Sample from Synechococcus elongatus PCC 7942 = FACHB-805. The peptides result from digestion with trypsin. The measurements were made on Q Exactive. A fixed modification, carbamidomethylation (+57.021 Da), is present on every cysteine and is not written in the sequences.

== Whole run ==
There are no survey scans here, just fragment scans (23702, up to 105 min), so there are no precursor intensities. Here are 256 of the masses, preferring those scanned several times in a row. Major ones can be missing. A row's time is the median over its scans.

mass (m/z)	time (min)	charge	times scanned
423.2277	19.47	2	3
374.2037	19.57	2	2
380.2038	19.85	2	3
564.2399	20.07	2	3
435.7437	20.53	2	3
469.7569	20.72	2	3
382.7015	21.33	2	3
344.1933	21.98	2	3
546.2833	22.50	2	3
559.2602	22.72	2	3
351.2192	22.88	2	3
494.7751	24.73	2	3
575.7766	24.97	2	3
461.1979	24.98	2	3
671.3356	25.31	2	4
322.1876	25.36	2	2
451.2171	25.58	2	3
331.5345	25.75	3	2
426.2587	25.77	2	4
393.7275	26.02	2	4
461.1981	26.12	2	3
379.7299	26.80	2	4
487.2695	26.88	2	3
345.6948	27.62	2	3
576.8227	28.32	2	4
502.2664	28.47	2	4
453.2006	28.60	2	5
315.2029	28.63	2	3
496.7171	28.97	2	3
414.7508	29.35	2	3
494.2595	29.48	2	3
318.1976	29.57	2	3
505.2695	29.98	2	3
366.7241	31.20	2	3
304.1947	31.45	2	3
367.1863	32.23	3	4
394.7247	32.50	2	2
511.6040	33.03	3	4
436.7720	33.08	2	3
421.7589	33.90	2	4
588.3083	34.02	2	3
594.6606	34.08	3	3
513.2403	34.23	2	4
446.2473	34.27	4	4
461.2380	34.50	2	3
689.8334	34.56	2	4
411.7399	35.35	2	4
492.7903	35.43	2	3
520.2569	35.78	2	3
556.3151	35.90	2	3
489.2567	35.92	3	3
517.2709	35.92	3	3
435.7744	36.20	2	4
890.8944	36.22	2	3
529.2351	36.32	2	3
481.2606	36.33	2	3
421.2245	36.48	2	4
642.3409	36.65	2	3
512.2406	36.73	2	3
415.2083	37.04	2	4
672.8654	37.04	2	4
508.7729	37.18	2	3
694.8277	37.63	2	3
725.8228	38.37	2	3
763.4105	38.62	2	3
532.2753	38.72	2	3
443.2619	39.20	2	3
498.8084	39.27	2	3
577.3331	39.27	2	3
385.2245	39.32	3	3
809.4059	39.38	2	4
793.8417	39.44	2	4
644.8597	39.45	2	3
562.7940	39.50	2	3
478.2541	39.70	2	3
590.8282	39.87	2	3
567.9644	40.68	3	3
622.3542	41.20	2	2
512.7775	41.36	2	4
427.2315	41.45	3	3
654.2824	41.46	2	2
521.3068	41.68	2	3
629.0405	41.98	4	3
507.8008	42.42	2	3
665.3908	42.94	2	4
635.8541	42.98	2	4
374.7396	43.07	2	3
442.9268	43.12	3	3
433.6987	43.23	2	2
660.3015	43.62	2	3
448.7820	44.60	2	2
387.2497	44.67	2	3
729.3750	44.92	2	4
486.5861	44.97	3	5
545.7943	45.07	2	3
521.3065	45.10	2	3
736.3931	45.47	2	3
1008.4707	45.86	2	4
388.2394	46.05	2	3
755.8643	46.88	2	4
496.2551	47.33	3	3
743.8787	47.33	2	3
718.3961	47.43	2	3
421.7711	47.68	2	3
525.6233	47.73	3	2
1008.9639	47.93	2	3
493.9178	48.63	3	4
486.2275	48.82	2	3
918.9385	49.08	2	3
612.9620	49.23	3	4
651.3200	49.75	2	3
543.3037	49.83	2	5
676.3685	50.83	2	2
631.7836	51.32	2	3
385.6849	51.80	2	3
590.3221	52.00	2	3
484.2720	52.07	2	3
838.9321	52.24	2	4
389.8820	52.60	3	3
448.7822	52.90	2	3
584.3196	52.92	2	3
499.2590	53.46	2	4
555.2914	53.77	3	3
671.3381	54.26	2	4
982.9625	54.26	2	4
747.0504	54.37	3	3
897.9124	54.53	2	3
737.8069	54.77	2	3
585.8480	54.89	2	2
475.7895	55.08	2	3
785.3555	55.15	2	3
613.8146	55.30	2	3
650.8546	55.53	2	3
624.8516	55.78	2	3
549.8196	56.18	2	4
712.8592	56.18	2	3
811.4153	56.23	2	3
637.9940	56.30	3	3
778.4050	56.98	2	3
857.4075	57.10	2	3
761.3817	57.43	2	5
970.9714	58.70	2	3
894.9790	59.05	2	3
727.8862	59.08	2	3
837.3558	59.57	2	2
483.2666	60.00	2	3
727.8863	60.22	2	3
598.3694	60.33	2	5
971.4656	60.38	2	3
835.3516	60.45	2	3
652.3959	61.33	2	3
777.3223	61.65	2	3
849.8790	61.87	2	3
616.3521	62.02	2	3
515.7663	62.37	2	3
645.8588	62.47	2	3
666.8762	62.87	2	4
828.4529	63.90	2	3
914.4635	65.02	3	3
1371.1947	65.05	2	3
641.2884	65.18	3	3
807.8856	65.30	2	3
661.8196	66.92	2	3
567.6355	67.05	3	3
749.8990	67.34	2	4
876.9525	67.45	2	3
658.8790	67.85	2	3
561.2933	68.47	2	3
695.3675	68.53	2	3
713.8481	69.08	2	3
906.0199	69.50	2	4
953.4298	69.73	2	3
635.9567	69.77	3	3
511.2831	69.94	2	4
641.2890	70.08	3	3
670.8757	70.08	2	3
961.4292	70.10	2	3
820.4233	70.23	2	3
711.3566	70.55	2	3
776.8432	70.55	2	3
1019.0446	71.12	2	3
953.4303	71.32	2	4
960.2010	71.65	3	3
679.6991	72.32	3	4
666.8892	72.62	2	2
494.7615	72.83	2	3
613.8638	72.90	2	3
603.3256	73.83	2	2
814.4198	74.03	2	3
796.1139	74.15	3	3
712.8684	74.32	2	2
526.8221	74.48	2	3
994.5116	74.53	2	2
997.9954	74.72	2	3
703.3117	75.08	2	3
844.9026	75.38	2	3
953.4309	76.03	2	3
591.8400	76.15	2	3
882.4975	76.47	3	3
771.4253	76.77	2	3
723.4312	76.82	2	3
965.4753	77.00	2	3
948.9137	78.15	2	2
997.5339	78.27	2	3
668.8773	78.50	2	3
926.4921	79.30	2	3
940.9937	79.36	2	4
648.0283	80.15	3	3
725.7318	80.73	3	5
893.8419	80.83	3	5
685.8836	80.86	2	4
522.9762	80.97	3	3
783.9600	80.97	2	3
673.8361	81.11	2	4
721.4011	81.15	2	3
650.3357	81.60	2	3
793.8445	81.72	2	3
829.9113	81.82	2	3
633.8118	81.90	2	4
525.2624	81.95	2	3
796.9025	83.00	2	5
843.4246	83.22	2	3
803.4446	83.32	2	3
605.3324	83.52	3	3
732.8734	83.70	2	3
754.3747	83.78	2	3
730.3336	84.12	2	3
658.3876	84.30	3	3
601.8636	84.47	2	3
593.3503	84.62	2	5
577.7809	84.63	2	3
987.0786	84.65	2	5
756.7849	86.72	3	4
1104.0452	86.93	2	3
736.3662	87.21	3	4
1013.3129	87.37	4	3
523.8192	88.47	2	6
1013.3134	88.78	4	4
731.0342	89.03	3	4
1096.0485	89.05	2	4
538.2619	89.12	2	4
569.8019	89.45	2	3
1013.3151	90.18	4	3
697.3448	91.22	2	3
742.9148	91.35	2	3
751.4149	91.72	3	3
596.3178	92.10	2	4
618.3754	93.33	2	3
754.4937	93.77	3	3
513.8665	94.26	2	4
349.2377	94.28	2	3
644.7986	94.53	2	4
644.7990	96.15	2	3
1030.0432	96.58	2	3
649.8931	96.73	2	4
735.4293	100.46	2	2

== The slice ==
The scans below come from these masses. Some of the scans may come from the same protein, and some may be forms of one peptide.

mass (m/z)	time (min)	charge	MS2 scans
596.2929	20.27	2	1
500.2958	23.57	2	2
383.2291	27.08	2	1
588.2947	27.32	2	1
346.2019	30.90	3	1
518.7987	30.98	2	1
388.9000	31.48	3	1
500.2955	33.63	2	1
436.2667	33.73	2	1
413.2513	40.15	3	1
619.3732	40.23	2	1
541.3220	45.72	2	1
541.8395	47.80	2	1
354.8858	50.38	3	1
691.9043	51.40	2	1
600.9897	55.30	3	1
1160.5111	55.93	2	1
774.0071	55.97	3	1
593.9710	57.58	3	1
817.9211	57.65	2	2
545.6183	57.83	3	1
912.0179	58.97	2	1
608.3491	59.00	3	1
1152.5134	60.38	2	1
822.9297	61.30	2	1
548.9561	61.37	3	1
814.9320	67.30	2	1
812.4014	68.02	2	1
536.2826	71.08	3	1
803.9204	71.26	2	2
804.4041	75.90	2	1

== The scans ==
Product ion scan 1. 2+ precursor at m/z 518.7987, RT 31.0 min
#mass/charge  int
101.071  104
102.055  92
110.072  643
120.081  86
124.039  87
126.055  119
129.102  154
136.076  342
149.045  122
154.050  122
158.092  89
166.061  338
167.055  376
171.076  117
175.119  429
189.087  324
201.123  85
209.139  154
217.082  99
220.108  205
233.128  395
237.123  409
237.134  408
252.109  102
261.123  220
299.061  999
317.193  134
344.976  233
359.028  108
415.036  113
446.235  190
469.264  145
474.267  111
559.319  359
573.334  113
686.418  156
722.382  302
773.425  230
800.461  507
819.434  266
Best match: VHNLVIGER
Assignment confidence: 99%
From: Cell shape-determining protein MreB (mreB, Q31RI7)
Peak annotations: {"y1+": 175.12, "y4+": 474.27, "y5+": 573.33, "y6+": 686.42, "y7+": 800.46, "y8++": 469.26, "b2+": 237.13, "y1-NH3+": 158.09, "a2+": 209.14, "imm. E": 102.06, "imm. H": 110.07}

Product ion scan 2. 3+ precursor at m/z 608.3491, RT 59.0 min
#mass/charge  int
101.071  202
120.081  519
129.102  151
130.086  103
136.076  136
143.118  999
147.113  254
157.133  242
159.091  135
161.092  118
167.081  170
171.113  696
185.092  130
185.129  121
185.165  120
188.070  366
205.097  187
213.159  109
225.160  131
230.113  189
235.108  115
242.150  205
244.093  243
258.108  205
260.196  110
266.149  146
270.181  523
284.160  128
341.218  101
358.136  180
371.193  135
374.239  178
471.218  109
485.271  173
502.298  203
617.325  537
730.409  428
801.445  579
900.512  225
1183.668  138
Best match: GIVLQEPSVVAIDQNLK
Assignment confidence: 99%
From: Cell shape-determining protein MreB (mreB, Q31RI7)
Peak annotations: {"y1+": 147.11, "y2+": 260.20, "y3+": 374.24, "y4+": 502.30, "y5+": 617.33, "y6+": 730.41, "y7+": 801.45, "y8+": 900.51, "y11+": 1183.67, "b2+": 171.11, "b3+": 270.18, "y1-H2O+": 129.10, "y1-NH3+": 130.09, "y4-NH3+": 485.27, "a2+": 143.12, "internal AI-CO": 157.13, "internal PS-H2O": 167.08, "internal PS": 185.09, "internal AI": 185.13, "internal IV-CO": 185.17, "internal IV": 213.16, "internal QE-CO": 230.11, "internal LQ": 242.15, "internal DQ": 244.09, "internal QE": 258.11, "internal PSV-H2O": 266.15, "internal PSV": 284.16, "internal VLQ": 341.22, "internal DQN": 358.14, "internal LQE": 371.19, "internal IDQN": 471.22, "imm. Q": 101.07}

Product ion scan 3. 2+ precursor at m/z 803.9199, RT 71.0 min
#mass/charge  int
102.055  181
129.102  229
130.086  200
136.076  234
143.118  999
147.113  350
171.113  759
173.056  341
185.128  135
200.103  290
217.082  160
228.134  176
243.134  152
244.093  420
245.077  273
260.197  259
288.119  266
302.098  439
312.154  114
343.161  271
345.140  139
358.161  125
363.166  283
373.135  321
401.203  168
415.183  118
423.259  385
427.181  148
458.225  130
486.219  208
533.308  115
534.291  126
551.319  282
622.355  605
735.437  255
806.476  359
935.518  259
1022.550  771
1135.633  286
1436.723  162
Best match: VAGDELSEAIAQYLK
Assignment confidence: 99%
From: Cell shape-determining protein MreB (mreB, Q31RI7)
Peak annotations: {"y1+": 147.11, "y2+": 260.20, "y3+": 423.26, "y4+": 551.32, "y5+": 622.36, "y6+": 735.44, "y7+": 806.48, "y8+": 935.52, "y9+": 1022.55, "y10+": 1135.63, "y13+": 1436.72, "b2+": 171.11, "b3+": 228.13, "b4+": 343.16, "y1-H2O+": 129.10, "y1-NH3+": 130.09, "y4-H2O+": 533.31, "y4-NH3+": 534.29, "a2+": 143.12, "internal GD": 173.06, "internal AI": 185.13, "internal AQ": 200.10, "internal SE": 217.08, "internal EL": 243.13, "internal AGD": 244.09, "internal DE": 245.08, "internal SEA": 288.12, "internal GDE": 302.10, "internal DEL": 358.16, "internal AQY": 363.17, "internal AGDE": 373.14, "internal LSEA": 401.20, "internal GDEL": 415.18, "imm. E": 102.06, "imm. Y": 136.08}

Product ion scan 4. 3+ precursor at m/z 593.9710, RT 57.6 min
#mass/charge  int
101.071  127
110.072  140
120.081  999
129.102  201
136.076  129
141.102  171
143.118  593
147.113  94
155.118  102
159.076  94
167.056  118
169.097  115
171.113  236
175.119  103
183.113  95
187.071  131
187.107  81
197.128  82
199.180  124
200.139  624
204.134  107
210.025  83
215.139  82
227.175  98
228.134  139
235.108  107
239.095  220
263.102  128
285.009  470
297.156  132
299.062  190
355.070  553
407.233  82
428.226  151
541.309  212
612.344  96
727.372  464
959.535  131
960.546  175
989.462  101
Best match: RDGVIADFDAAELM(ox)LK
Assignment confidence: 90%
From: Cell shape-determining protein MreB (mreB, Q31RI7)
Peak annotations: {"y1+": 147.11, "y3+": 407.23, "b4+": 428.23, "b5+": 541.31, "b6+": 612.34, "b7+": 727.37, "b9+": 989.46, "y1-H2O+": 129.10, "imm. F": 120.08}

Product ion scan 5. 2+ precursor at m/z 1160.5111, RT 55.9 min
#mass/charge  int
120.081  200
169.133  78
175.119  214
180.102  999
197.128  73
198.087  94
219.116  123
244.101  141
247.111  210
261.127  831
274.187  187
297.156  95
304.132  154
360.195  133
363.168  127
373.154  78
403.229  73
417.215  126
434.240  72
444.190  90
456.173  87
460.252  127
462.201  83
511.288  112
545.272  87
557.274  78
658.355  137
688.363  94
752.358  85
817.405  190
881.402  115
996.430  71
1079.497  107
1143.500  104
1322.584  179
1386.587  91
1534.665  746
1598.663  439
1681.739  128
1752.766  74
Best match: IM(ox)VGSAFPDNEFDETTM(ox)EVR
Assignment confidence: 99%
From: Cell shape-determining protein MreB (mreB, Q31RI7)
Peak annotations: {"y1+": 175.12, "y2+": 274.19, "y3+": 403.23, "y6+": 752.36, "y7+": 881.40, "y8+": 996.43, "y9+": 1143.50, "y11+": 1386.59, "y13+": 1598.66, "b2+": 261.13, "b3+": 360.20, "b4+": 417.22, "y6-CH4SO+": 688.36, "y7-CH4SO+": 817.41, "y9-CH4SO+": 1079.50, "y11-CH4SO+": 1322.58, "y13-CH4SO+": 1534.67, "y14-CH4SO+": 1681.74, "y15-CH4SO+": 1752.77, "b2-CH4SO+": 197.13, "b6-CH4SO+": 511.29, "b6-H2O+": 557.27, "b7-CH4SO+": 658.36, "internal M(ox)VG": 304.13, "internal GSAF": 363.17, "internal PDNE": 456.17, "imm. F": 120.08}

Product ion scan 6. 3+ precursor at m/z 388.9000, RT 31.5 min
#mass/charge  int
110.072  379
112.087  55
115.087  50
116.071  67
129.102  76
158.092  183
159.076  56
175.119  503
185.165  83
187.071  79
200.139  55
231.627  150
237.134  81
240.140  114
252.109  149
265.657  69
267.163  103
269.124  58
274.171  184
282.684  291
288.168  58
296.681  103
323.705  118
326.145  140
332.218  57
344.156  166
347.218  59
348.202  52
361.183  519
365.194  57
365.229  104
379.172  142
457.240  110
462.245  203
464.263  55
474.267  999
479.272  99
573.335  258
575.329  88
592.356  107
Relative to scan 1, the neutral mass is about 128.10 Da heavier. The peaks in common include that scan's y1+, y4+ and y5+. Moved by the same mass: scan 1's b2+ to 365.23 (b3+ here).
Best match: KVHNLVIGER
Assignment confidence: 99%
From: Cell shape-determining protein MreB (mreB, Q31RI7)
Peak annotations: {"y1+": 175.12, "y3+": 361.18, "y4+": 474.27, "y5+": 573.34, "b3+": 365.23, "b4+": 479.27, "b4++": 240.14, "b5+": 592.36, "b5++": 296.68, "y1-NH3+": 158.09, "y3-NH3+": 344.16, "y4-NH3+": 457.24, "b3-H2O+": 347.22, "b3-NH3+": 348.20, "b4-NH3+": 462.25, "b4-NH3++": 231.63, "b5-NH3+": 575.33, "b5-NH3++": 288.17, "internal GE-CO": 159.08, "internal GE": 187.07, "internal VH": 237.13, "internal HN": 252.11, "internal HNL": 365.19, "internal VHNL": 464.26, "imm. H": 110.07, "imm. R-NH3": 112.09}

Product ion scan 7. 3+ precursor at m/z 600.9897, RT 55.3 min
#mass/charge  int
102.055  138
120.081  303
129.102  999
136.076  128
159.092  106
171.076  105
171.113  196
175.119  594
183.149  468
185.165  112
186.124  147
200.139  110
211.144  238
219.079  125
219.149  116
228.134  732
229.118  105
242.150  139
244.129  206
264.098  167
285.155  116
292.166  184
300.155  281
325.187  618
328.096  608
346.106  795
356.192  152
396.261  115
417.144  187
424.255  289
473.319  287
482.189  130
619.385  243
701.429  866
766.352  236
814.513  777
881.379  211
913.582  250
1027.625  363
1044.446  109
Best match: ESM(ox)AEPLNVIVEAVKR
Assignment confidence: 90%
From: Cell shape-determining protein MreB (mreB, Q31RI7)
Peak annotations: {"y1+": 175.12, "y4+": 473.32, "y6+": 701.43, "y7+": 814.51, "y8+": 913.58, "y9+": 1027.63, "y11++": 619.39, "b3-H2O+": 346.11, "b4-H2O+": 417.14, "a1+": 102.06, "internal VEA": 300.16, "internal PLN": 325.19, "internal PLNV": 424.26}

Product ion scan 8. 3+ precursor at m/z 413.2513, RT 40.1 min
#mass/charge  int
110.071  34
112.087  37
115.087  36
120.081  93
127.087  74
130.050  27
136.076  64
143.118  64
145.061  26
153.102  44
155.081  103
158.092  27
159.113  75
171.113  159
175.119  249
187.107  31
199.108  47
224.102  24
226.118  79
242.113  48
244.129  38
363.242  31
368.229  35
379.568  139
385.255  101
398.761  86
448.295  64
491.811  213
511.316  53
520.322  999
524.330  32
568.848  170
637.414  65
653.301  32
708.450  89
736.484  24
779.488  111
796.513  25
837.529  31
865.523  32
Best match: TPGSVAALRPLR
Assignment confidence: 99%
From: Cell shape-determining protein MreB (mreB, Q31RI7)
Peak annotations: {"y1+": 175.12, "y3+": 385.26, "y6++": 363.24, "y7+": 796.51, "y7++": 398.76, "y8++": 448.30, "y9++": 491.81, "y10++": 520.32, "y11++": 568.85, "y11+++": 379.57, "b2+": 199.11, "y1-NH3+": 158.09, "y3-NH3+": 368.23, "y4-NH3+": 524.33, "y5-NH3+": 637.41, "y6-NH3+": 708.45, "y7-NH3+": 779.49, "y10-H2O++": 511.32, "a2+": 171.11, "internal PG-CO": 127.09, "internal GS": 145.06, "internal PG": 155.08, "internal SV-CO": 159.11, "internal SV": 187.11, "internal PGS-H2O": 224.10, "internal GSV-H2O": 226.12, "internal PGS": 242.11, "internal GSV": 244.13, "imm. R-NH3": 112.09}

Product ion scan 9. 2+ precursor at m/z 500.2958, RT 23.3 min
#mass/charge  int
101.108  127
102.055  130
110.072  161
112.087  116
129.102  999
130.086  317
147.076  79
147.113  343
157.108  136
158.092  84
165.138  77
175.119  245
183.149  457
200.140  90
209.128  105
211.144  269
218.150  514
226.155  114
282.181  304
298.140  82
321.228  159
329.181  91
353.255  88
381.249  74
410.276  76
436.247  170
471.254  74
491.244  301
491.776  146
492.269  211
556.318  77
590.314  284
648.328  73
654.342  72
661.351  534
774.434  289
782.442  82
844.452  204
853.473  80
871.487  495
Best match: KPLAVGSEAK
Assignment confidence: 99%
From: Cell shape-determining protein MreB (mreB, Q31RI7)
Peak annotations: {"y1+": 147.11, "y2+": 218.15, "y5+": 491.24, "y6+": 590.31, "y7+": 661.35, "y8+": 774.43, "y9+": 871.49, "y9++": 436.25, "b2+": 226.16, "b4+": 410.28, "b8+": 782.44, "b9+": 853.47, "y1-H2O+": 129.10, "y1-NH3+": 130.09, "y2-H2O+": 200.14, "y3-H2O+": 329.18, "b2-NH3+": 209.13, "b3-H2O+": 321.23, "a1+": 101.11, "precursor-NH3++": 491.78, "internal PL-CO": 183.15, "internal PL": 211.14, "internal PLA": 282.18, "internal PLAV": 381.25, "imm. E": 102.06}

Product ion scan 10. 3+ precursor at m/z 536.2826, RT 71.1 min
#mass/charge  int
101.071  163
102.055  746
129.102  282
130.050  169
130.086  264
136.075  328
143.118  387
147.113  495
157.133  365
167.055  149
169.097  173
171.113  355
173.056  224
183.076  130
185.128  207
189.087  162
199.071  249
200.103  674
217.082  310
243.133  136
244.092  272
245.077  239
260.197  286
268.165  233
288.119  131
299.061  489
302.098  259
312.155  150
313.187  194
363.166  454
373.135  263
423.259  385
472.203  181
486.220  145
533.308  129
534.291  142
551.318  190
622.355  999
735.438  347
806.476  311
The same neutral mass as scan 3, at another charge and at about the same time. The peaks in common include that scan's b2+, y1+, y2+, y3+, y4+, y5+, y6+ and y7+.
Best match: VAGDELSEAIAQYLK
Assignment confidence: 99%
From: Cell shape-determining protein MreB (mreB, Q31RI7)
Peak annotations: {"y1+": 147.11, "y2+": 260.20, "y3+": 423.26, "y4+": 551.32, "y5+": 622.36, "y6+": 735.44, "y7+": 806.48, "b2+": 171.11, "b5+": 472.20, "y1-H2O+": 129.10, "y1-NH3+": 130.09, "y4-H2O+": 533.31, "y4-NH3+": 534.29, "a2+": 143.12, "internal AGD": 244.09, "internal SEA": 288.12, "internal GDE": 302.10, "internal IAQ": 313.19, "internal AQY": 363.17, "internal AGDE": 373.14, "imm. Q": 101.07, "imm. E": 102.06, "imm. Y": 136.08}

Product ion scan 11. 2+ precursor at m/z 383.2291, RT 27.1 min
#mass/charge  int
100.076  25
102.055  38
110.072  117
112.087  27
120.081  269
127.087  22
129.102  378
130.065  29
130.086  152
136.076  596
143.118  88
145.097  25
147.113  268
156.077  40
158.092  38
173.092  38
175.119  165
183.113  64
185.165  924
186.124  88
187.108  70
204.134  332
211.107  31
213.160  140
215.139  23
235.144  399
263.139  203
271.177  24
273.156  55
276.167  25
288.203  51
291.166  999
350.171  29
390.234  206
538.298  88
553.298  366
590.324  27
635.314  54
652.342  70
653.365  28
Best match: LVYVSGK
Assignment confidence: 99%
From: Cell shape-determining protein MreB (mreB, Q31RI7)
Peak annotations: {"y1+": 147.11, "y2+": 204.13, "y3+": 291.17, "y4+": 390.23, "y5+": 553.30, "b2+": 213.16, "y1-H2O+": 129.10, "y1-NH3+": 130.09, "y2-H2O+": 186.12, "y2-NH3+": 187.11, "y3-H2O+": 273.16, "a2+": 185.17, "internal VY-CO": 235.14, "internal VY": 263.14, "internal YVS": 350.17, "imm. Y": 136.08}

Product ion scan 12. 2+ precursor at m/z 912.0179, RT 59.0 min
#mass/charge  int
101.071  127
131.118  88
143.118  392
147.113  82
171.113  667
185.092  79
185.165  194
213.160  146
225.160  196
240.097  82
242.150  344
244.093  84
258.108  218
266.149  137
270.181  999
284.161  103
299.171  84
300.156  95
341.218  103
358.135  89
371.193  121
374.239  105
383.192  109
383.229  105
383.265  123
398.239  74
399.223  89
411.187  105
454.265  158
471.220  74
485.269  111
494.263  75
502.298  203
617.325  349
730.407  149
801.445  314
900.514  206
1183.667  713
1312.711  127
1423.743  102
Same neutral mass as scan 2, in a different charge state and at about the same time. Recurring here: that scan's y1+, y3+, y4+, y5+, y6+, y7+, y8+ and y11+.
Best match: GIVLQEPSVVAIDQNLK
Assignment confidence: 99%
From: Cell shape-determining protein MreB (mreB, Q31RI7)
Peak annotations: {"y1+": 147.11, "y3+": 374.24, "y4+": 502.30, "y5+": 617.33, "y6+": 730.41, "y7+": 801.45, "y8+": 900.51, "y11+": 1183.67, "y12+": 1312.71, "b2+": 171.11, "b3+": 270.18, "b4+": 383.27, "y4-NH3+": 485.27, "y13-NH3+": 1423.74, "a2+": 143.12, "internal PS": 185.09, "internal IV-CO": 185.17, "internal IV": 213.16, "internal QE-H2O": 240.10, "internal LQ": 242.15, "internal DQ": 244.09, "internal QE": 258.11, "internal PSV-H2O": 266.15, "internal PSV": 284.16, "internal AID": 300.16, "internal VLQ": 341.22, "internal DQN": 358.14, "internal LQE": 371.19, "internal PSVV": 383.23, "internal VAID": 399.22, "internal PSVVA": 454.27, "internal IDQN": 471.22, "imm. Q": 101.07}

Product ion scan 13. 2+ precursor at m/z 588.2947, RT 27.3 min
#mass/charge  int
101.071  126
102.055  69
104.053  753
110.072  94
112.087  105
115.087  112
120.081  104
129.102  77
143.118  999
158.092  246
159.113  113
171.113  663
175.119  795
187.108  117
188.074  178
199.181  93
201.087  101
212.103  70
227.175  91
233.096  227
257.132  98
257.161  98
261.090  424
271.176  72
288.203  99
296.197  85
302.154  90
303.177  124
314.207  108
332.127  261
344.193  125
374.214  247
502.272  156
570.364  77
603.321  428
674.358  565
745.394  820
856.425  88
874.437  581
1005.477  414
Best match: AVMEAATQAGAR
Assignment confidence: 99%
From: Cell shape-determining protein MreB (mreB, Q31RI7)
Peak annotations: {"y1+": 175.12, "y3+": 303.18, "y4+": 374.21, "y5+": 502.27, "y6+": 603.32, "y7+": 674.36, "y8+": 745.39, "y9+": 874.44, "y10+": 1005.48, "b2+": 171.11, "b3+": 302.15, "y1-NH3+": 158.09, "y9-H2O+": 856.43, "a2+": 143.12, "internal EA": 201.09, "internal ME-CO": 233.10, "internal ME": 261.09, "internal MEA": 332.13, "imm. Q": 101.07, "imm. E": 102.06, "imm. M": 104.05, "imm. R-NH3": 112.09}

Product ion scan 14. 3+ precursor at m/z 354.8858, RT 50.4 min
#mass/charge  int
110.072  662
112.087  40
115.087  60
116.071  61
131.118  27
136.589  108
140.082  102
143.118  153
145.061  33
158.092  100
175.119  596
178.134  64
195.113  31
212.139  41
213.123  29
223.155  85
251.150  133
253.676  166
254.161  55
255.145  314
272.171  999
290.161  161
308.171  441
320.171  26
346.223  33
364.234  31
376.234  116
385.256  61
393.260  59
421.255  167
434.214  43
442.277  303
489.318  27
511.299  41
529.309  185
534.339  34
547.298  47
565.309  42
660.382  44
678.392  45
Best match: GLHLLSGLPR
Assignment confidence: 99%
From: Cell shape-determining protein MreB (mreB, Q31RI7)
Peak annotations: {"y1+": 175.12, "y2+": 272.17, "y2++": 136.59, "y3+": 385.26, "y4+": 442.28, "y5+": 529.31, "b3+": 308.17, "b4+": 421.26, "b5+": 534.34, "b7+": 678.39, "y1-NH3+": 158.09, "y2-H2O+": 254.16, "y2-NH3+": 255.15, "y5-H2O+": 511.30, "b3-H2O+": 290.16, "b7-H2O+": 660.38, "a2+": 143.12, "a4+": 393.26, "internal SG": 145.06, "internal LH-CO": 223.16, "internal LH": 251.15, "internal LHL": 364.23, "imm. H": 110.07, "imm. R-NH3": 112.09}

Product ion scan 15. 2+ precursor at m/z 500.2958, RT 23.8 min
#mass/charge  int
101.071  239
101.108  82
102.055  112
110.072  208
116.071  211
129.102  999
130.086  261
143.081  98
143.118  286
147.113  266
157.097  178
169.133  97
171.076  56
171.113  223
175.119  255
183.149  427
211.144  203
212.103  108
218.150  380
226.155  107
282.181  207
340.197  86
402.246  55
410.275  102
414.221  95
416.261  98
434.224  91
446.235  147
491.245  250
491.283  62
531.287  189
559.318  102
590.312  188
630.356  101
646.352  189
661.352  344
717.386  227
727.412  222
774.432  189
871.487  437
Same precursor as scan 9 and at about the same time. The peaks in common include scan 9's b4+, y1+, y2+, y5+, y6+, y7+, y8+ and y9+.
Best match: KPLAVGSEAK
Assignment confidence: 99%
From: Cell shape-determining protein MreB (mreB, Q31RI7)
Peak annotations: {"y1+": 147.11, "y2+": 218.15, "y4+": 434.22, "y5+": 491.25, "y6+": 590.31, "y7+": 661.35, "y8+": 774.43, "y9+": 871.49, "b2+": 226.16, "b4+": 410.28, "y1-H2O+": 129.10, "y1-NH3+": 130.09, "a1+": 101.11, "internal PLA": 282.18, "imm. E": 102.06}
Likely also present: STNPNKQPVELNR, 3+, precursor 499.60. Ions: y1+ 175.12, y3+ 402.25, y4+ 531.29, y5+ 630.36, y6+ 727.41

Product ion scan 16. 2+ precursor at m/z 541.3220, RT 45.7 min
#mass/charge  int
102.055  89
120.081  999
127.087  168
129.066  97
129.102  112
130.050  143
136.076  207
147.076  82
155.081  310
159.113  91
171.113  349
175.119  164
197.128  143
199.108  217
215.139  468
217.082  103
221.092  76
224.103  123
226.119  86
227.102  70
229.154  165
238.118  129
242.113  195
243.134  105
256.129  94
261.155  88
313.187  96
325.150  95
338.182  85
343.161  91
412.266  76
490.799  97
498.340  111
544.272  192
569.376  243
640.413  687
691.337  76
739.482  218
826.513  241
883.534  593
Relative to scan 8, this peptide measures about 156.10 Da lighter. Recurring here: scan 8's b2+. Shifted by that mass, divided by the ion's charge: that scan's y3+ to 229.15 (y2+ here), y7+ to 640.41 (y6+ here), y11++ to 490.80 (y10++ here).
Best match: TPGSVAALRPL
Assignment confidence: 99%
From: Cell shape-determining protein MreB (mreB, Q31RI7)
Peak annotations: {"y2+": 229.15, "y4+": 498.34, "y5+": 569.38, "y6+": 640.41, "y7+": 739.48, "y8+": 826.51, "y9+": 883.53, "y10++": 490.80, "b2+": 199.11, "b3+": 256.13, "b4+": 343.16, "b3-H2O+": 238.12, "b4-H2O+": 325.15, "a2+": 171.11, "internal PG-CO": 127.09, "internal PG": 155.08, "internal PGS-H2O": 224.10, "internal PGS": 242.11, "internal AALR": 412.27}

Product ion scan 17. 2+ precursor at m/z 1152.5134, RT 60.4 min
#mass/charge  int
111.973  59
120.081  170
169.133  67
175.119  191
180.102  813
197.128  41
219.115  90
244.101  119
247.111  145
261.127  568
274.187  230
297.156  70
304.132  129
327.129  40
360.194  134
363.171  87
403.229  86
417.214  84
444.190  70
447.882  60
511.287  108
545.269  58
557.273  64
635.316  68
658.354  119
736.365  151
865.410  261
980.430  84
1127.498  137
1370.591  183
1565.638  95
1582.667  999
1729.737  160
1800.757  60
Against scan 5, the neutral mass is about 16.00 Da lighter. The peaks in common include that scan's b2+, b3+, b4+, y1+, y2+ and y3+. Shifted by that mass: that scan's y6+ to 736.37, y7+ to 865.41, y8+ to 980.43, y9+ to 1127.50, y11+ to 1370.59.
Best match: IM(ox)VGSAFPDNEFDETTMEVR
Assignment confidence: 99%
From: Cell shape-determining protein MreB (mreB, Q31RI7)
Peak annotations: {"y1+": 175.12, "y2+": 274.19, "y3+": 403.23, "y5+": 635.32, "y6+": 736.37, "y7+": 865.41, "y8+": 980.43, "y9+": 1127.50, "y11+": 1370.59, "y13+": 1582.67, "y14+": 1729.74, "y15+": 1800.76, "b2+": 261.13, "b3+": 360.19, "b4+": 417.21, "y13-NH3+": 1565.64, "b2-CH4SO+": 197.13, "b6-CH4SO+": 511.29, "b6-H2O+": 557.27, "b7-CH4SO+": 658.35, "internal M(ox)V-CO": 219.12, "internal M(ox)V": 247.11, "internal M(ox)VG": 304.13, "internal PDN": 327.13, "imm. F": 120.08}

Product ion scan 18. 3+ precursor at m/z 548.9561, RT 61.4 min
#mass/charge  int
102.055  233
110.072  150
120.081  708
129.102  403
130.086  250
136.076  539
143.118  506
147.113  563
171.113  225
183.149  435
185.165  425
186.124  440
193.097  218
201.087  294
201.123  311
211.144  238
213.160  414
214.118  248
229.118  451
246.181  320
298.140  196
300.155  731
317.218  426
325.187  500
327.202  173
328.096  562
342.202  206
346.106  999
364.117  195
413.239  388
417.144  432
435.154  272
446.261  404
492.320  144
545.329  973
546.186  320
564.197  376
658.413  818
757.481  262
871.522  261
Relative to scan 7, the neutral mass is about 156.10 Da lighter. Moved by the same mass: that scan's y4+ to 317.22 (y3+ here), y6+ to 545.33 (y5+ here), y7+ to 658.41 (y6+ here), y8+ to 757.48 (y7+ here), y9+ to 871.52 (y8+ here).
Best match: ESM(ox)AEPLNVIVEAVK
Assignment confidence: 99%
From: Cell shape-determining protein MreB (mreB, Q31RI7)
Peak annotations: {"y1+": 147.11, "y2+": 246.18, "y3+": 317.22, "y4+": 446.26, "y5+": 545.33, "y6+": 658.41, "y7+": 757.48, "y8+": 871.52, "b3+": 364.12, "b4+": 435.15, "b5+": 564.20, "y1-H2O+": 129.10, "y1-NH3+": 130.09, "b3-H2O+": 346.11, "b4-H2O+": 417.14, "b5-H2O+": 546.19, "a1+": 102.06, "internal AV-CO": 143.12, "internal AV": 171.11, "internal PL-CO": 183.15, "internal VI-CO": 185.17, "internal NV-CO": 186.12, "internal AE": 201.09, "internal VE-CO": 201.12, "internal PL": 211.14, "internal VI": 213.16, "internal NV": 214.12, "internal VE": 229.12, "internal AEP": 298.14, "internal VEA": 300.16, "internal PLN": 325.19, "internal LNV": 327.20, "internal IVE": 342.20, "internal IVEA": 413.24}

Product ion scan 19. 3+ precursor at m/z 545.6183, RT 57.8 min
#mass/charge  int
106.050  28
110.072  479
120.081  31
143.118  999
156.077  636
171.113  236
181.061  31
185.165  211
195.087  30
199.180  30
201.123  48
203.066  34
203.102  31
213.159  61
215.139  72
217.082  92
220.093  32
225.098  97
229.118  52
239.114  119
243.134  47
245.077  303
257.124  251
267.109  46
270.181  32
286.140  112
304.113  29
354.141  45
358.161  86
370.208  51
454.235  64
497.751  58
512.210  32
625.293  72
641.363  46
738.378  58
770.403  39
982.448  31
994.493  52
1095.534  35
Best match: GLDELISHETGIITH
Assignment confidence: 99%
From: Cell shape-determining protein MreB (mreB, Q31RI7)
Peak annotations: {"y1+": 156.08, "y2+": 257.12, "y3+": 370.21, "y7+": 770.40, "y8++": 454.24, "b2+": 171.11, "b3+": 286.14, "b10+": 1095.53, "y2-H2O+": 239.11, "a2+": 143.12, "internal IS": 201.12, "internal IT": 215.14, "internal DE-CO": 217.08, "internal SH": 225.10, "internal LD": 229.12, "internal EL": 243.13, "internal DE": 245.08, "internal HE": 267.11, "internal SHE": 354.14, "internal LDE": 358.16, "imm. H": 110.07}

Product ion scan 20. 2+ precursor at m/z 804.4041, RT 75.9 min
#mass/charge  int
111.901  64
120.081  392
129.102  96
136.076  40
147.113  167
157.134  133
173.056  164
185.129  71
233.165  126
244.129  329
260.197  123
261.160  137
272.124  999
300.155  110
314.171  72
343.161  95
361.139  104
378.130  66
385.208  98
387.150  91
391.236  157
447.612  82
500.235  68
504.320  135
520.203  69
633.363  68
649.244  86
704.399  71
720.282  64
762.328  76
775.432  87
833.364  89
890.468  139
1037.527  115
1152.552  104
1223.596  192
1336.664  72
Best match: DGVIADFDAAELMLK
Assignment confidence: 99%
From: Cell shape-determining protein MreB (mreB, Q31RI7)
Peak annotations: {"y1+": 147.11, "y2+": 260.20, "y3+": 391.24, "y4+": 504.32, "y5+": 633.36, "y6+": 704.40, "y7+": 775.43, "y8+": 890.47, "y9+": 1037.53, "y10+": 1152.55, "y11+": 1223.60, "y12+": 1336.66, "b2+": 173.06, "b3+": 272.12, "b4+": 385.21, "b8+": 833.36, "y1-H2O+": 129.10, "a3+": 244.13, "internal IA-CO": 157.13, "internal IA": 185.13, "internal IAD": 300.16, "internal AEL": 314.17, "internal DFD": 378.13, "internal DAAE": 387.15, "imm. F": 120.08}

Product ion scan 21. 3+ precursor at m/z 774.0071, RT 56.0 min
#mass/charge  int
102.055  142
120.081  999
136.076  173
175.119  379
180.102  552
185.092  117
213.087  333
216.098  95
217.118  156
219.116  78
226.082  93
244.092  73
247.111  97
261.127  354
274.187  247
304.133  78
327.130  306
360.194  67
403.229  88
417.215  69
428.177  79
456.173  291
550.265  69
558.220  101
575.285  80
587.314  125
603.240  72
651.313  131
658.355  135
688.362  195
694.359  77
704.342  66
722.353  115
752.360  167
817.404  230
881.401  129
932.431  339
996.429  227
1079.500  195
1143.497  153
Same neutral mass as scan 5, at another charge and at about the same time. The peaks in common include scan 5's b4+, y1+, y2+, y3+, y6+, y7+, y8+ and y9+.
Best match: IM(ox)VGSAFPDNEFDETTM(ox)EVR
Assignment confidence: 99%
From: Cell shape-determining protein MreB (mreB, Q31RI7)
Peak annotations: {"y1+": 175.12, "y2+": 274.19, "y3+": 403.23, "y4+": 550.27, "y5+": 651.31, "y6+": 752.36, "y7+": 881.40, "y8+": 996.43, "y9+": 1143.50, "b2+": 261.13, "b3+": 360.19, "b4+": 417.22, "b6+": 575.29, "b7+": 722.35, "y5-CH4SO+": 587.31, "y6-CH4SO+": 688.36, "y7-CH4SO+": 817.40, "y8-CH4SO+": 932.43, "y9-CH4SO+": 1079.50, "b7-CH4SO+": 658.36, "b7-H2O+": 704.34, "a7+": 694.36, "internal PD-CO": 185.09, "internal PD": 213.09, "internal GSA": 216.10, "internal M(ox)V-CO": 219.12, "internal NE-H2O": 226.08, "internal NE": 244.09, "internal M(ox)V": 247.11, "internal M(ox)VG": 304.13, "internal PDN": 327.13, "internal PDNE": 456.17, "internal PDNEF": 603.24, "imm. E": 102.06, "imm. F": 120.08}

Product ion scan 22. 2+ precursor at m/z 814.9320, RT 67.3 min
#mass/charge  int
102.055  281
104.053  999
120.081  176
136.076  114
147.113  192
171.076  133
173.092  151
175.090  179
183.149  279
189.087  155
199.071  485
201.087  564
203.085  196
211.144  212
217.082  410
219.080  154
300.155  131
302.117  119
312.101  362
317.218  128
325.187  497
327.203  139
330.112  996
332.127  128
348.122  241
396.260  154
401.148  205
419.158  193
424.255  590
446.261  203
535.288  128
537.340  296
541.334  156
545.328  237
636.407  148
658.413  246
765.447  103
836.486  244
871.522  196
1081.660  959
Compared with scan 18, this peptide measures about 16.00 Da lighter. The peaks in common include that scan's y1+, y3+, y4+, y5+, y6+ and y8+. Shifted by that mass: scan 18's b3+ to 348.12, b4+ to 419.16.
Best match: ESMAEPLNVIVEAVK
Assignment confidence: 99%
From: Cell shape-determining protein MreB (mreB, Q31RI7)
Peak annotations: {"y1+": 147.11, "y3+": 317.22, "y4+": 446.26, "y5+": 545.33, "y6+": 658.41, "y8+": 871.52, "y10+": 1081.66, "y10++": 541.33, "b2+": 217.08, "b3+": 348.12, "b4+": 419.16, "b2-H2O+": 199.07, "b3-H2O+": 330.11, "b4-H2O+": 401.15, "a1+": 102.06, "a2+": 189.09, "internal AE-CO": 173.09, "internal MA-CO": 175.09, "internal PL-CO": 183.15, "internal AE": 201.09, "internal MA": 203.09, "internal PL": 211.14, "internal SM": 219.08, "internal VEA": 300.16, "internal PLN": 325.19, "internal LNV": 327.20, "internal MAE": 332.13, "internal PLNV": 424.26, "internal PLNVI": 537.34, "internal PLNVIV": 636.41, "imm. M": 104.05}

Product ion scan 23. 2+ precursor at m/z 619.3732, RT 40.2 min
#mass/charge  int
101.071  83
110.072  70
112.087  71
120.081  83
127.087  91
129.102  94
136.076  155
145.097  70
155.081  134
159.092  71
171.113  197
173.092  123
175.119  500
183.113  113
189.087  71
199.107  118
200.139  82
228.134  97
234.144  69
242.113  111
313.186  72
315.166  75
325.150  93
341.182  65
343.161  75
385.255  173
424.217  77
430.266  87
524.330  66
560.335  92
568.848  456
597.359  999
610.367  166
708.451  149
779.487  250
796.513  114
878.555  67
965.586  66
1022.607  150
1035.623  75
Same neutral mass as scan 8, in a different charge state and at about the same time. The peaks in common include scan 8's b2+, y1+, y3+, y7+ and y11++.
Best match: TPGSVAALRPLR
Assignment confidence: 99%
From: Cell shape-determining protein MreB (mreB, Q31RI7)
Peak annotations: {"y1+": 175.12, "y3+": 385.26, "y7+": 796.51, "y11++": 568.85, "b2+": 199.11, "b4+": 343.16, "y4-NH3+": 524.33, "y6-NH3+": 708.45, "y7-NH3+": 779.49, "y8-NH3+": 878.56, "y9-NH3+": 965.59, "y10-NH3+": 1022.61, "y11-NH3++": 560.34, "b4-H2O+": 325.15, "b5-H2O+": 424.22, "a2+": 171.11, "a3+": 228.13, "a4+": 315.17, "precursor-H2O++": 610.37, "internal PG-CO": 127.09, "internal PG": 155.08, "internal PGS": 242.11, "internal PGSV": 341.18, "imm. R-NH3": 112.09}

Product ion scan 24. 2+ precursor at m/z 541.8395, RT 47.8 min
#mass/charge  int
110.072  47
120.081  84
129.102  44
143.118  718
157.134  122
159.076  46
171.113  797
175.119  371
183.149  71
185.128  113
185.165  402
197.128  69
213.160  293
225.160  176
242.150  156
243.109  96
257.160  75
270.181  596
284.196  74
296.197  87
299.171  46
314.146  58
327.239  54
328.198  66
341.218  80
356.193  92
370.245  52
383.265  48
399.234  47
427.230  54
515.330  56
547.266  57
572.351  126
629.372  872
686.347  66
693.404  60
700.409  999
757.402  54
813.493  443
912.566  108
Best match: GIVLAGGGALVR
Assignment confidence: 99%
From: Cell shape-determining protein MreB (mreB, Q31RI7)
Peak annotations: {"y1+": 175.12, "y5+": 515.33, "y6+": 572.35, "y7+": 629.37, "y8+": 700.41, "y9+": 813.49, "y10+": 912.57, "b2+": 171.11, "b3+": 270.18, "b4+": 383.27, "y2-NH3+": 257.16, "y3-NH3+": 370.25, "a2+": 143.12, "internal LA-CO": 157.13, "internal LA": 185.13, "internal IV-CO": 185.17, "internal IV": 213.16, "internal LAG": 242.15, "internal AGGG": 243.11, "internal VLA": 284.20, "internal LAGG": 299.17, "internal VLAG": 341.22}

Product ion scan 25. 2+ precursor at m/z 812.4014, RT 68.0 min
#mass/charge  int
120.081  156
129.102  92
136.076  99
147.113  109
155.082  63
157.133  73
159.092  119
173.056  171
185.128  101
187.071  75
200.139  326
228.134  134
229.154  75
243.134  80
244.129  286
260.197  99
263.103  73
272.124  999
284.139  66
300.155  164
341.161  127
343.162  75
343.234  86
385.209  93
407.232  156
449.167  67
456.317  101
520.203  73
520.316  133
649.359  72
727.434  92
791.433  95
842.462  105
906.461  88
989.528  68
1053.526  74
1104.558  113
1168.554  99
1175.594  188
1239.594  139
Relative to scan 20, this peptide measures about 15.99 Da heavier. Recurring here: that scan's b2+, b3+, b4+, y1+ and y2+. Shifted by that mass: scan 20's y3+ to 407.23, y4+ to 520.32, y5+ to 649.36, y7+ to 791.43, y8+ to 906.46.
Best match: DGVIADFDAAELM(ox)LK
Assignment confidence: 99%
From: Cell shape-determining protein MreB (mreB, Q31RI7)
Peak annotations: {"y1+": 147.11, "y2+": 260.20, "y3+": 407.23, "y4+": 520.32, "y5+": 649.36, "y7+": 791.43, "y8+": 906.46, "y9+": 1053.53, "y10+": 1168.55, "y11+": 1239.59, "b2+": 173.06, "b3+": 272.12, "b4+": 385.21, "y1-H2O+": 129.10, "y3-CH4SO+": 343.23, "y4-CH4SO+": 456.32, "y7-CH4SO+": 727.43, "y8-CH4SO+": 842.46, "y9-CH4SO+": 989.53, "y10-CH4SO+": 1104.56, "y11-CH4SO+": 1175.59, "a3+": 244.13, "internal IA-CO": 157.13, "internal IA": 185.13, "internal AD": 187.07, "internal EL": 243.13, "internal DF": 263.10, "internal IAD": 300.16, "internal ADFD": 449.17, "imm. F": 120.08}

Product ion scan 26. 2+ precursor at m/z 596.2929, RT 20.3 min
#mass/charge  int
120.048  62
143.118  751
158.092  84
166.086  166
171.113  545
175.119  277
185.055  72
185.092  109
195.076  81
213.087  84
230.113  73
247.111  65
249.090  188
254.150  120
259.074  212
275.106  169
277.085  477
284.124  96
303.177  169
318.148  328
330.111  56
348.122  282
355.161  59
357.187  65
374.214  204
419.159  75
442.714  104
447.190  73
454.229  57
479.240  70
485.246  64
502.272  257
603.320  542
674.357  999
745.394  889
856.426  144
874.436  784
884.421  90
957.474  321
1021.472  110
Compared with scan 13, the neutral mass is about 16.00 Da heavier. Shared peaks include scan 13's y1+, y3+, y4+, y5+, y6+, y7+, y8+ and y9+. Shifted by that mass: that scan's b3+ to 318.15, y10+ to 1021.47.
Best match: AVM(ox)EAATQAGAR
Assignment confidence: 99%
From: Cell shape-determining protein MreB (mreB, Q31RI7)
Peak annotations: {"y1+": 175.12, "y3+": 303.18, "y4+": 374.21, "y5+": 502.27, "y6+": 603.32, "y7+": 674.36, "y8+": 745.39, "y9+": 874.44, "y10+": 1021.47, "b2+": 171.11, "b3+": 318.15, "b4+": 447.19, "y1-NH3+": 158.09, "y4-NH3+": 357.19, "y5-NH3+": 485.25, "y9-H2O+": 856.43, "y10-CH4SO+": 957.47, "b3-CH4SO+": 254.15, "b5-CH4SO+": 454.23, "a2+": 143.12, "internal TQ": 230.11, "internal VM(ox)": 247.11, "internal M(ox)E-CO": 249.09, "internal M(ox)E-H2O": 259.07, "internal M(ox)E": 277.09, "internal M(ox)EA-H2O": 330.11, "internal M(ox)EA": 348.12, "internal M(ox)EAA": 419.16}

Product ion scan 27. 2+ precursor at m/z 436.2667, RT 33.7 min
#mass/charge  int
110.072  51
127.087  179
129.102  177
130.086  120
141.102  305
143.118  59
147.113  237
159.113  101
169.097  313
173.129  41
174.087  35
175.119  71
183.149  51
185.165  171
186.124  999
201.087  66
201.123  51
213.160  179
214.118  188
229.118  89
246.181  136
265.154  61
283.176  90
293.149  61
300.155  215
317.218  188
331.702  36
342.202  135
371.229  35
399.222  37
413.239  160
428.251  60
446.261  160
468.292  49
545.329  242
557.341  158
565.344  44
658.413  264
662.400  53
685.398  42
Compared with scan 22, this peptide measures about 757.33 Da lighter. Recurring here: that scan's y1+, y3+, y4+, y5+ and y6+.
Best match: NVIVEAVK
Assignment confidence: 99%
From: Cell shape-determining protein MreB (mreB, Q31RI7)
Peak annotations: {"y1+": 147.11, "y2+": 246.18, "y3+": 317.22, "y4+": 446.26, "y5+": 545.33, "y6+": 658.41, "b2+": 214.12, "y1-H2O+": 129.10, "y1-NH3+": 130.09, "y4-H2O+": 428.25, "a2+": 186.12, "internal VI-CO": 185.17, "internal EA": 201.09, "internal VE-CO": 201.12, "internal VI": 213.16, "internal VE": 229.12, "internal VEA": 300.16, "internal IVE": 342.20, "internal VEAV": 399.22, "internal IVEA": 413.24}

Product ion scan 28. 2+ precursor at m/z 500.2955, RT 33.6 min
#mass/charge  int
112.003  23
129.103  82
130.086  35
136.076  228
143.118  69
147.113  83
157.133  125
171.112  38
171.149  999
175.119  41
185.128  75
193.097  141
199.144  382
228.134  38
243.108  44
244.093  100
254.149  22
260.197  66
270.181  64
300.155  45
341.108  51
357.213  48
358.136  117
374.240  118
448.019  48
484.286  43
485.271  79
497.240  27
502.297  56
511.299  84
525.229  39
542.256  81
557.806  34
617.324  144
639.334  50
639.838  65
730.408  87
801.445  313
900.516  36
Compared with scan 12, this peptide measures about 823.44 Da lighter. The peaks in common include that scan's y1+, y3+, y4+, y5+, y6+, y7+ and y8+.
Best match: VVAIDQNLK
Assignment confidence: 99%
From: Cell shape-determining protein MreB (mreB, Q31RI7)
Peak annotations: {"y1+": 147.11, "y2+": 260.20, "y3+": 374.24, "y4+": 502.30, "y5+": 617.32, "y6+": 730.41, "y7+": 801.45, "y8+": 900.52, "b2+": 199.14, "b3+": 270.18, "y1-H2O+": 129.10, "y1-NH3+": 130.09, "y3-NH3+": 357.21, "y4-H2O+": 484.29, "y4-NH3+": 485.27, "a2+": 171.15, "internal VA-CO": 143.12, "internal AI-CO": 157.13, "internal VA": 171.11, "internal AI": 185.13, "internal NL": 228.13, "internal QN": 243.11, "internal DQ": 244.09, "internal AID": 300.16, "internal DQN": 358.14}

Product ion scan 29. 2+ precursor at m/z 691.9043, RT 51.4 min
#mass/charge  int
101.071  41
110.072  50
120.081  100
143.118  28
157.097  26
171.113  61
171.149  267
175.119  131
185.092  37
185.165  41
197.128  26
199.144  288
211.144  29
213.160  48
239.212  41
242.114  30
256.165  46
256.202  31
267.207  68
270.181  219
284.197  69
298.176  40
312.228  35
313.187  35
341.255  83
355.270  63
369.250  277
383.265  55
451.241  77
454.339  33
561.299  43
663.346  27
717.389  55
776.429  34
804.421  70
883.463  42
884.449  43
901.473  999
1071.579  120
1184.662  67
Best match: VVIGIPSGVTGVER
Assignment confidence: 99%
From: Cell shape-determining protein MreB (mreB, Q31RI7)
Peak annotations: {"y1+": 175.12, "y5+": 561.30, "y7+": 717.39, "y8+": 804.42, "y9+": 901.47, "y9++": 451.24, "y11+": 1071.58, "y12+": 1184.66, "b2+": 199.14, "b3+": 312.23, "b4+": 369.25, "y9-H2O+": 883.46, "y9-NH3+": 884.45, "a2+": 171.15, "a4+": 341.26, "internal IG-CO": 143.12, "internal GV": 157.10, "internal IG": 171.11, "internal PS": 185.09, "internal VI-CO": 185.17, "internal IP": 211.14, "internal VI": 213.16, "internal PSG": 242.11, "internal VIG": 270.18, "internal IGI": 284.20, "internal IPS": 298.18, "internal VIGI": 383.27}

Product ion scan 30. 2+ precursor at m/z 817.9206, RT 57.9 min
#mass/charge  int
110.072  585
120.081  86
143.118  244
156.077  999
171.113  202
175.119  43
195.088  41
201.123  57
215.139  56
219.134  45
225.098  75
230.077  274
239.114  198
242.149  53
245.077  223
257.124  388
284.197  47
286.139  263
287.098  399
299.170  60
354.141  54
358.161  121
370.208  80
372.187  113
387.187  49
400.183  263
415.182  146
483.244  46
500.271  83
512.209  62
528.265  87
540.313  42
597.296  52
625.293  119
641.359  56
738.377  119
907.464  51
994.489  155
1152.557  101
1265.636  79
The same neutral mass as scan 19, in a different charge state and at about the same time. Shared peaks include scan 19's b2+, b3+, y1+, y2+ and y3+.
Best match: GLDELISHETGIITH
Assignment confidence: 99%
From: Cell shape-determining protein MreB (mreB, Q31RI7)
Peak annotations: {"y1+": 156.08, "y2+": 257.12, "y3+": 370.21, "y5+": 540.31, "y8+": 907.46, "b2+": 171.11, "b3+": 286.14, "b4+": 415.18, "b5+": 528.27, "b9+": 994.49, "b11+": 1152.56, "b12+": 1265.64, "y2-H2O+": 239.11, "a2+": 143.12, "a4+": 387.19, "a5+": 500.27, "internal IS": 201.12, "internal IT": 215.14, "internal SH": 225.10, "internal DE": 245.08, "internal GII": 284.20, "internal SHE": 354.14, "internal LDE": 358.16, "imm. H": 110.07}

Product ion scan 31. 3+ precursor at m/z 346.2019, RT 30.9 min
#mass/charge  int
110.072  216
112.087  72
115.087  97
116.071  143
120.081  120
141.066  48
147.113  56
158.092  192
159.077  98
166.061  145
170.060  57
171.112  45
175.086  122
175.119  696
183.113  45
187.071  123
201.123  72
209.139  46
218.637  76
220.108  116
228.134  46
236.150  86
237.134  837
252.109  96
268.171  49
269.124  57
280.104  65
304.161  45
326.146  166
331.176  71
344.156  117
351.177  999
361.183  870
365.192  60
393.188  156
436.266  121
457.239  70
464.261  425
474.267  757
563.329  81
The same neutral mass as scan 1, at another charge and at about the same time. Recurring here: that scan's b2+, y1+ and y4+.
Best match: VHNLVIGER
Assignment confidence: 99%
From: Cell shape-determining protein MreB (mreB, Q31RI7)
Peak annotations: {"y1+": 175.12, "y2+": 304.16, "y3+": 361.18, "y4+": 474.27, "b2+": 237.13, "b3+": 351.18, "b4+": 464.26, "b5+": 563.33, "y1-NH3+": 158.09, "y3-NH3+": 344.16, "y4-NH3+": 457.24, "a2+": 209.14, "a4+": 436.27, "internal GE-CO": 159.08, "internal IG": 171.11, "internal GE": 187.07, "internal NL": 228.13, "internal HN": 252.11, "internal HNL": 365.19, "imm. H": 110.07, "imm. R-NH3": 112.09}

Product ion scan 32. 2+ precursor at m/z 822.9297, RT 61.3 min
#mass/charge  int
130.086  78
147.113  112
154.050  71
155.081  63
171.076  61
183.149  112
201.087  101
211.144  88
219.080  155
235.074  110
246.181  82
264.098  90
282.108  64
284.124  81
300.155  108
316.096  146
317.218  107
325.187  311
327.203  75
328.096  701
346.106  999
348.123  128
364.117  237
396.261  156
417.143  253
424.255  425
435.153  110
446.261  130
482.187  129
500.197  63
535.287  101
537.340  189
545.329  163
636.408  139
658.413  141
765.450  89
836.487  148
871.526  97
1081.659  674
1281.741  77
Same neutral mass as scan 18, at another charge and at about the same time. The peaks in common include scan 18's b4+, y1+, y2+, y3+, y4+, y5+, y6+ and y8+.
Best match: ESM(ox)AEPLNVIVEAVK
Assignment confidence: 99%
From: Cell shape-determining protein MreB (mreB, Q31RI7)
Peak annotations: {"y1+": 147.11, "y2+": 246.18, "y3+": 317.22, "y4+": 446.26, "y5+": 545.33, "y6+": 658.41, "y8+": 871.53, "y10+": 1081.66, "y12+": 1281.74, "b3+": 364.12, "b4+": 435.15, "y1-NH3+": 130.09, "b3-H2O+": 346.11, "b4-H2O+": 417.14, "b5-CH4SO+": 500.20, "internal PL-CO": 183.15, "internal AE": 201.09, "internal PL": 211.14, "internal M(ox)A": 219.08, "internal SM(ox)": 235.07, "internal VEA": 300.16, "internal PLN": 325.19, "internal LNV": 327.20, "internal M(ox)AE": 348.12, "internal PLNV": 424.26, "internal PLNVI": 537.34, "internal PLNVIV": 636.41}

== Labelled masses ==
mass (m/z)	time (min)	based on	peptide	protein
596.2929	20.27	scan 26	AVM(ox)EAATQAGAR	mreB
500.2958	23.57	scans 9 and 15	KPLAVGSEAK	mreB
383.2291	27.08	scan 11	LVYVSGK	mreB
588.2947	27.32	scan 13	AVMEAATQAGAR	mreB
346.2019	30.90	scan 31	VHNLVIGER	mreB
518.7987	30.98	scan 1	VHNLVIGER	mreB
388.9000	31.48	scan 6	KVHNLVIGER	mreB
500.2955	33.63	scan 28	VVAIDQNLK	mreB
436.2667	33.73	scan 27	NVIVEAVK	mreB
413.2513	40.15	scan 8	TPGSVAALRPLR	mreB
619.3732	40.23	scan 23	TPGSVAALRPLR	mreB
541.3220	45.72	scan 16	TPGSVAALRPL	mreB
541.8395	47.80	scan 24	GIVLAGGGALVR	mreB
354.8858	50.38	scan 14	GLHLLSGLPR	mreB
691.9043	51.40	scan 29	VVIGIPSGVTGVER	mreB
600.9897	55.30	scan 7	ESM(ox)AEPLNVIVEAVKR	mreB
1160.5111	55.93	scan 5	IM(ox)VGSAFPDNEFDETTM(ox)EVR	mreB
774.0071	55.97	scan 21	IM(ox)VGSAFPDNEFDETTM(ox)EVR	mreB
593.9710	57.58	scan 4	RDGVIADFDAAELM(ox)LK	mreB
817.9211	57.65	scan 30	GLDELISHETGIITH	mreB
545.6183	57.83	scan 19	GLDELISHETGIITH	mreB
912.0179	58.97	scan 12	GIVLQEPSVVAIDQNLK	mreB
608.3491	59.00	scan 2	GIVLQEPSVVAIDQNLK	mreB
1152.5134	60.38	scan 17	IM(ox)VGSAFPDNEFDETTMEVR	mreB
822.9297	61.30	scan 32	ESM(ox)AEPLNVIVEAVK	mreB
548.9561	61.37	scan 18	ESM(ox)AEPLNVIVEAVK	mreB
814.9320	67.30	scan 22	ESMAEPLNVIVEAVK	mreB
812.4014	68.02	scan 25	DGVIADFDAAELM(ox)LK	mreB
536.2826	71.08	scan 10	VAGDELSEAIAQYLK	mreB
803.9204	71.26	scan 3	VAGDELSEAIAQYLK	mreB
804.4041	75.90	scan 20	DGVIADFDAAELMLK	mreB

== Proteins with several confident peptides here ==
- Scans 1, 2, 3, 4, 5, 6, 7, 8, 9, 10, 11, 12, 13, 14, 15, 16, 17, 18, 19, 20, 21, 22, 23, 24, 25, 26, 27, 28, 29, 30, 31 and 32: 20 peptides of Cell shape-determining protein MreB (mreB, Q31RI7). These scans cover residues 23-56, 62-88, 104-117, 119-130, 183-207, 214-243, 254-269 and 286-312 of its 345 residues.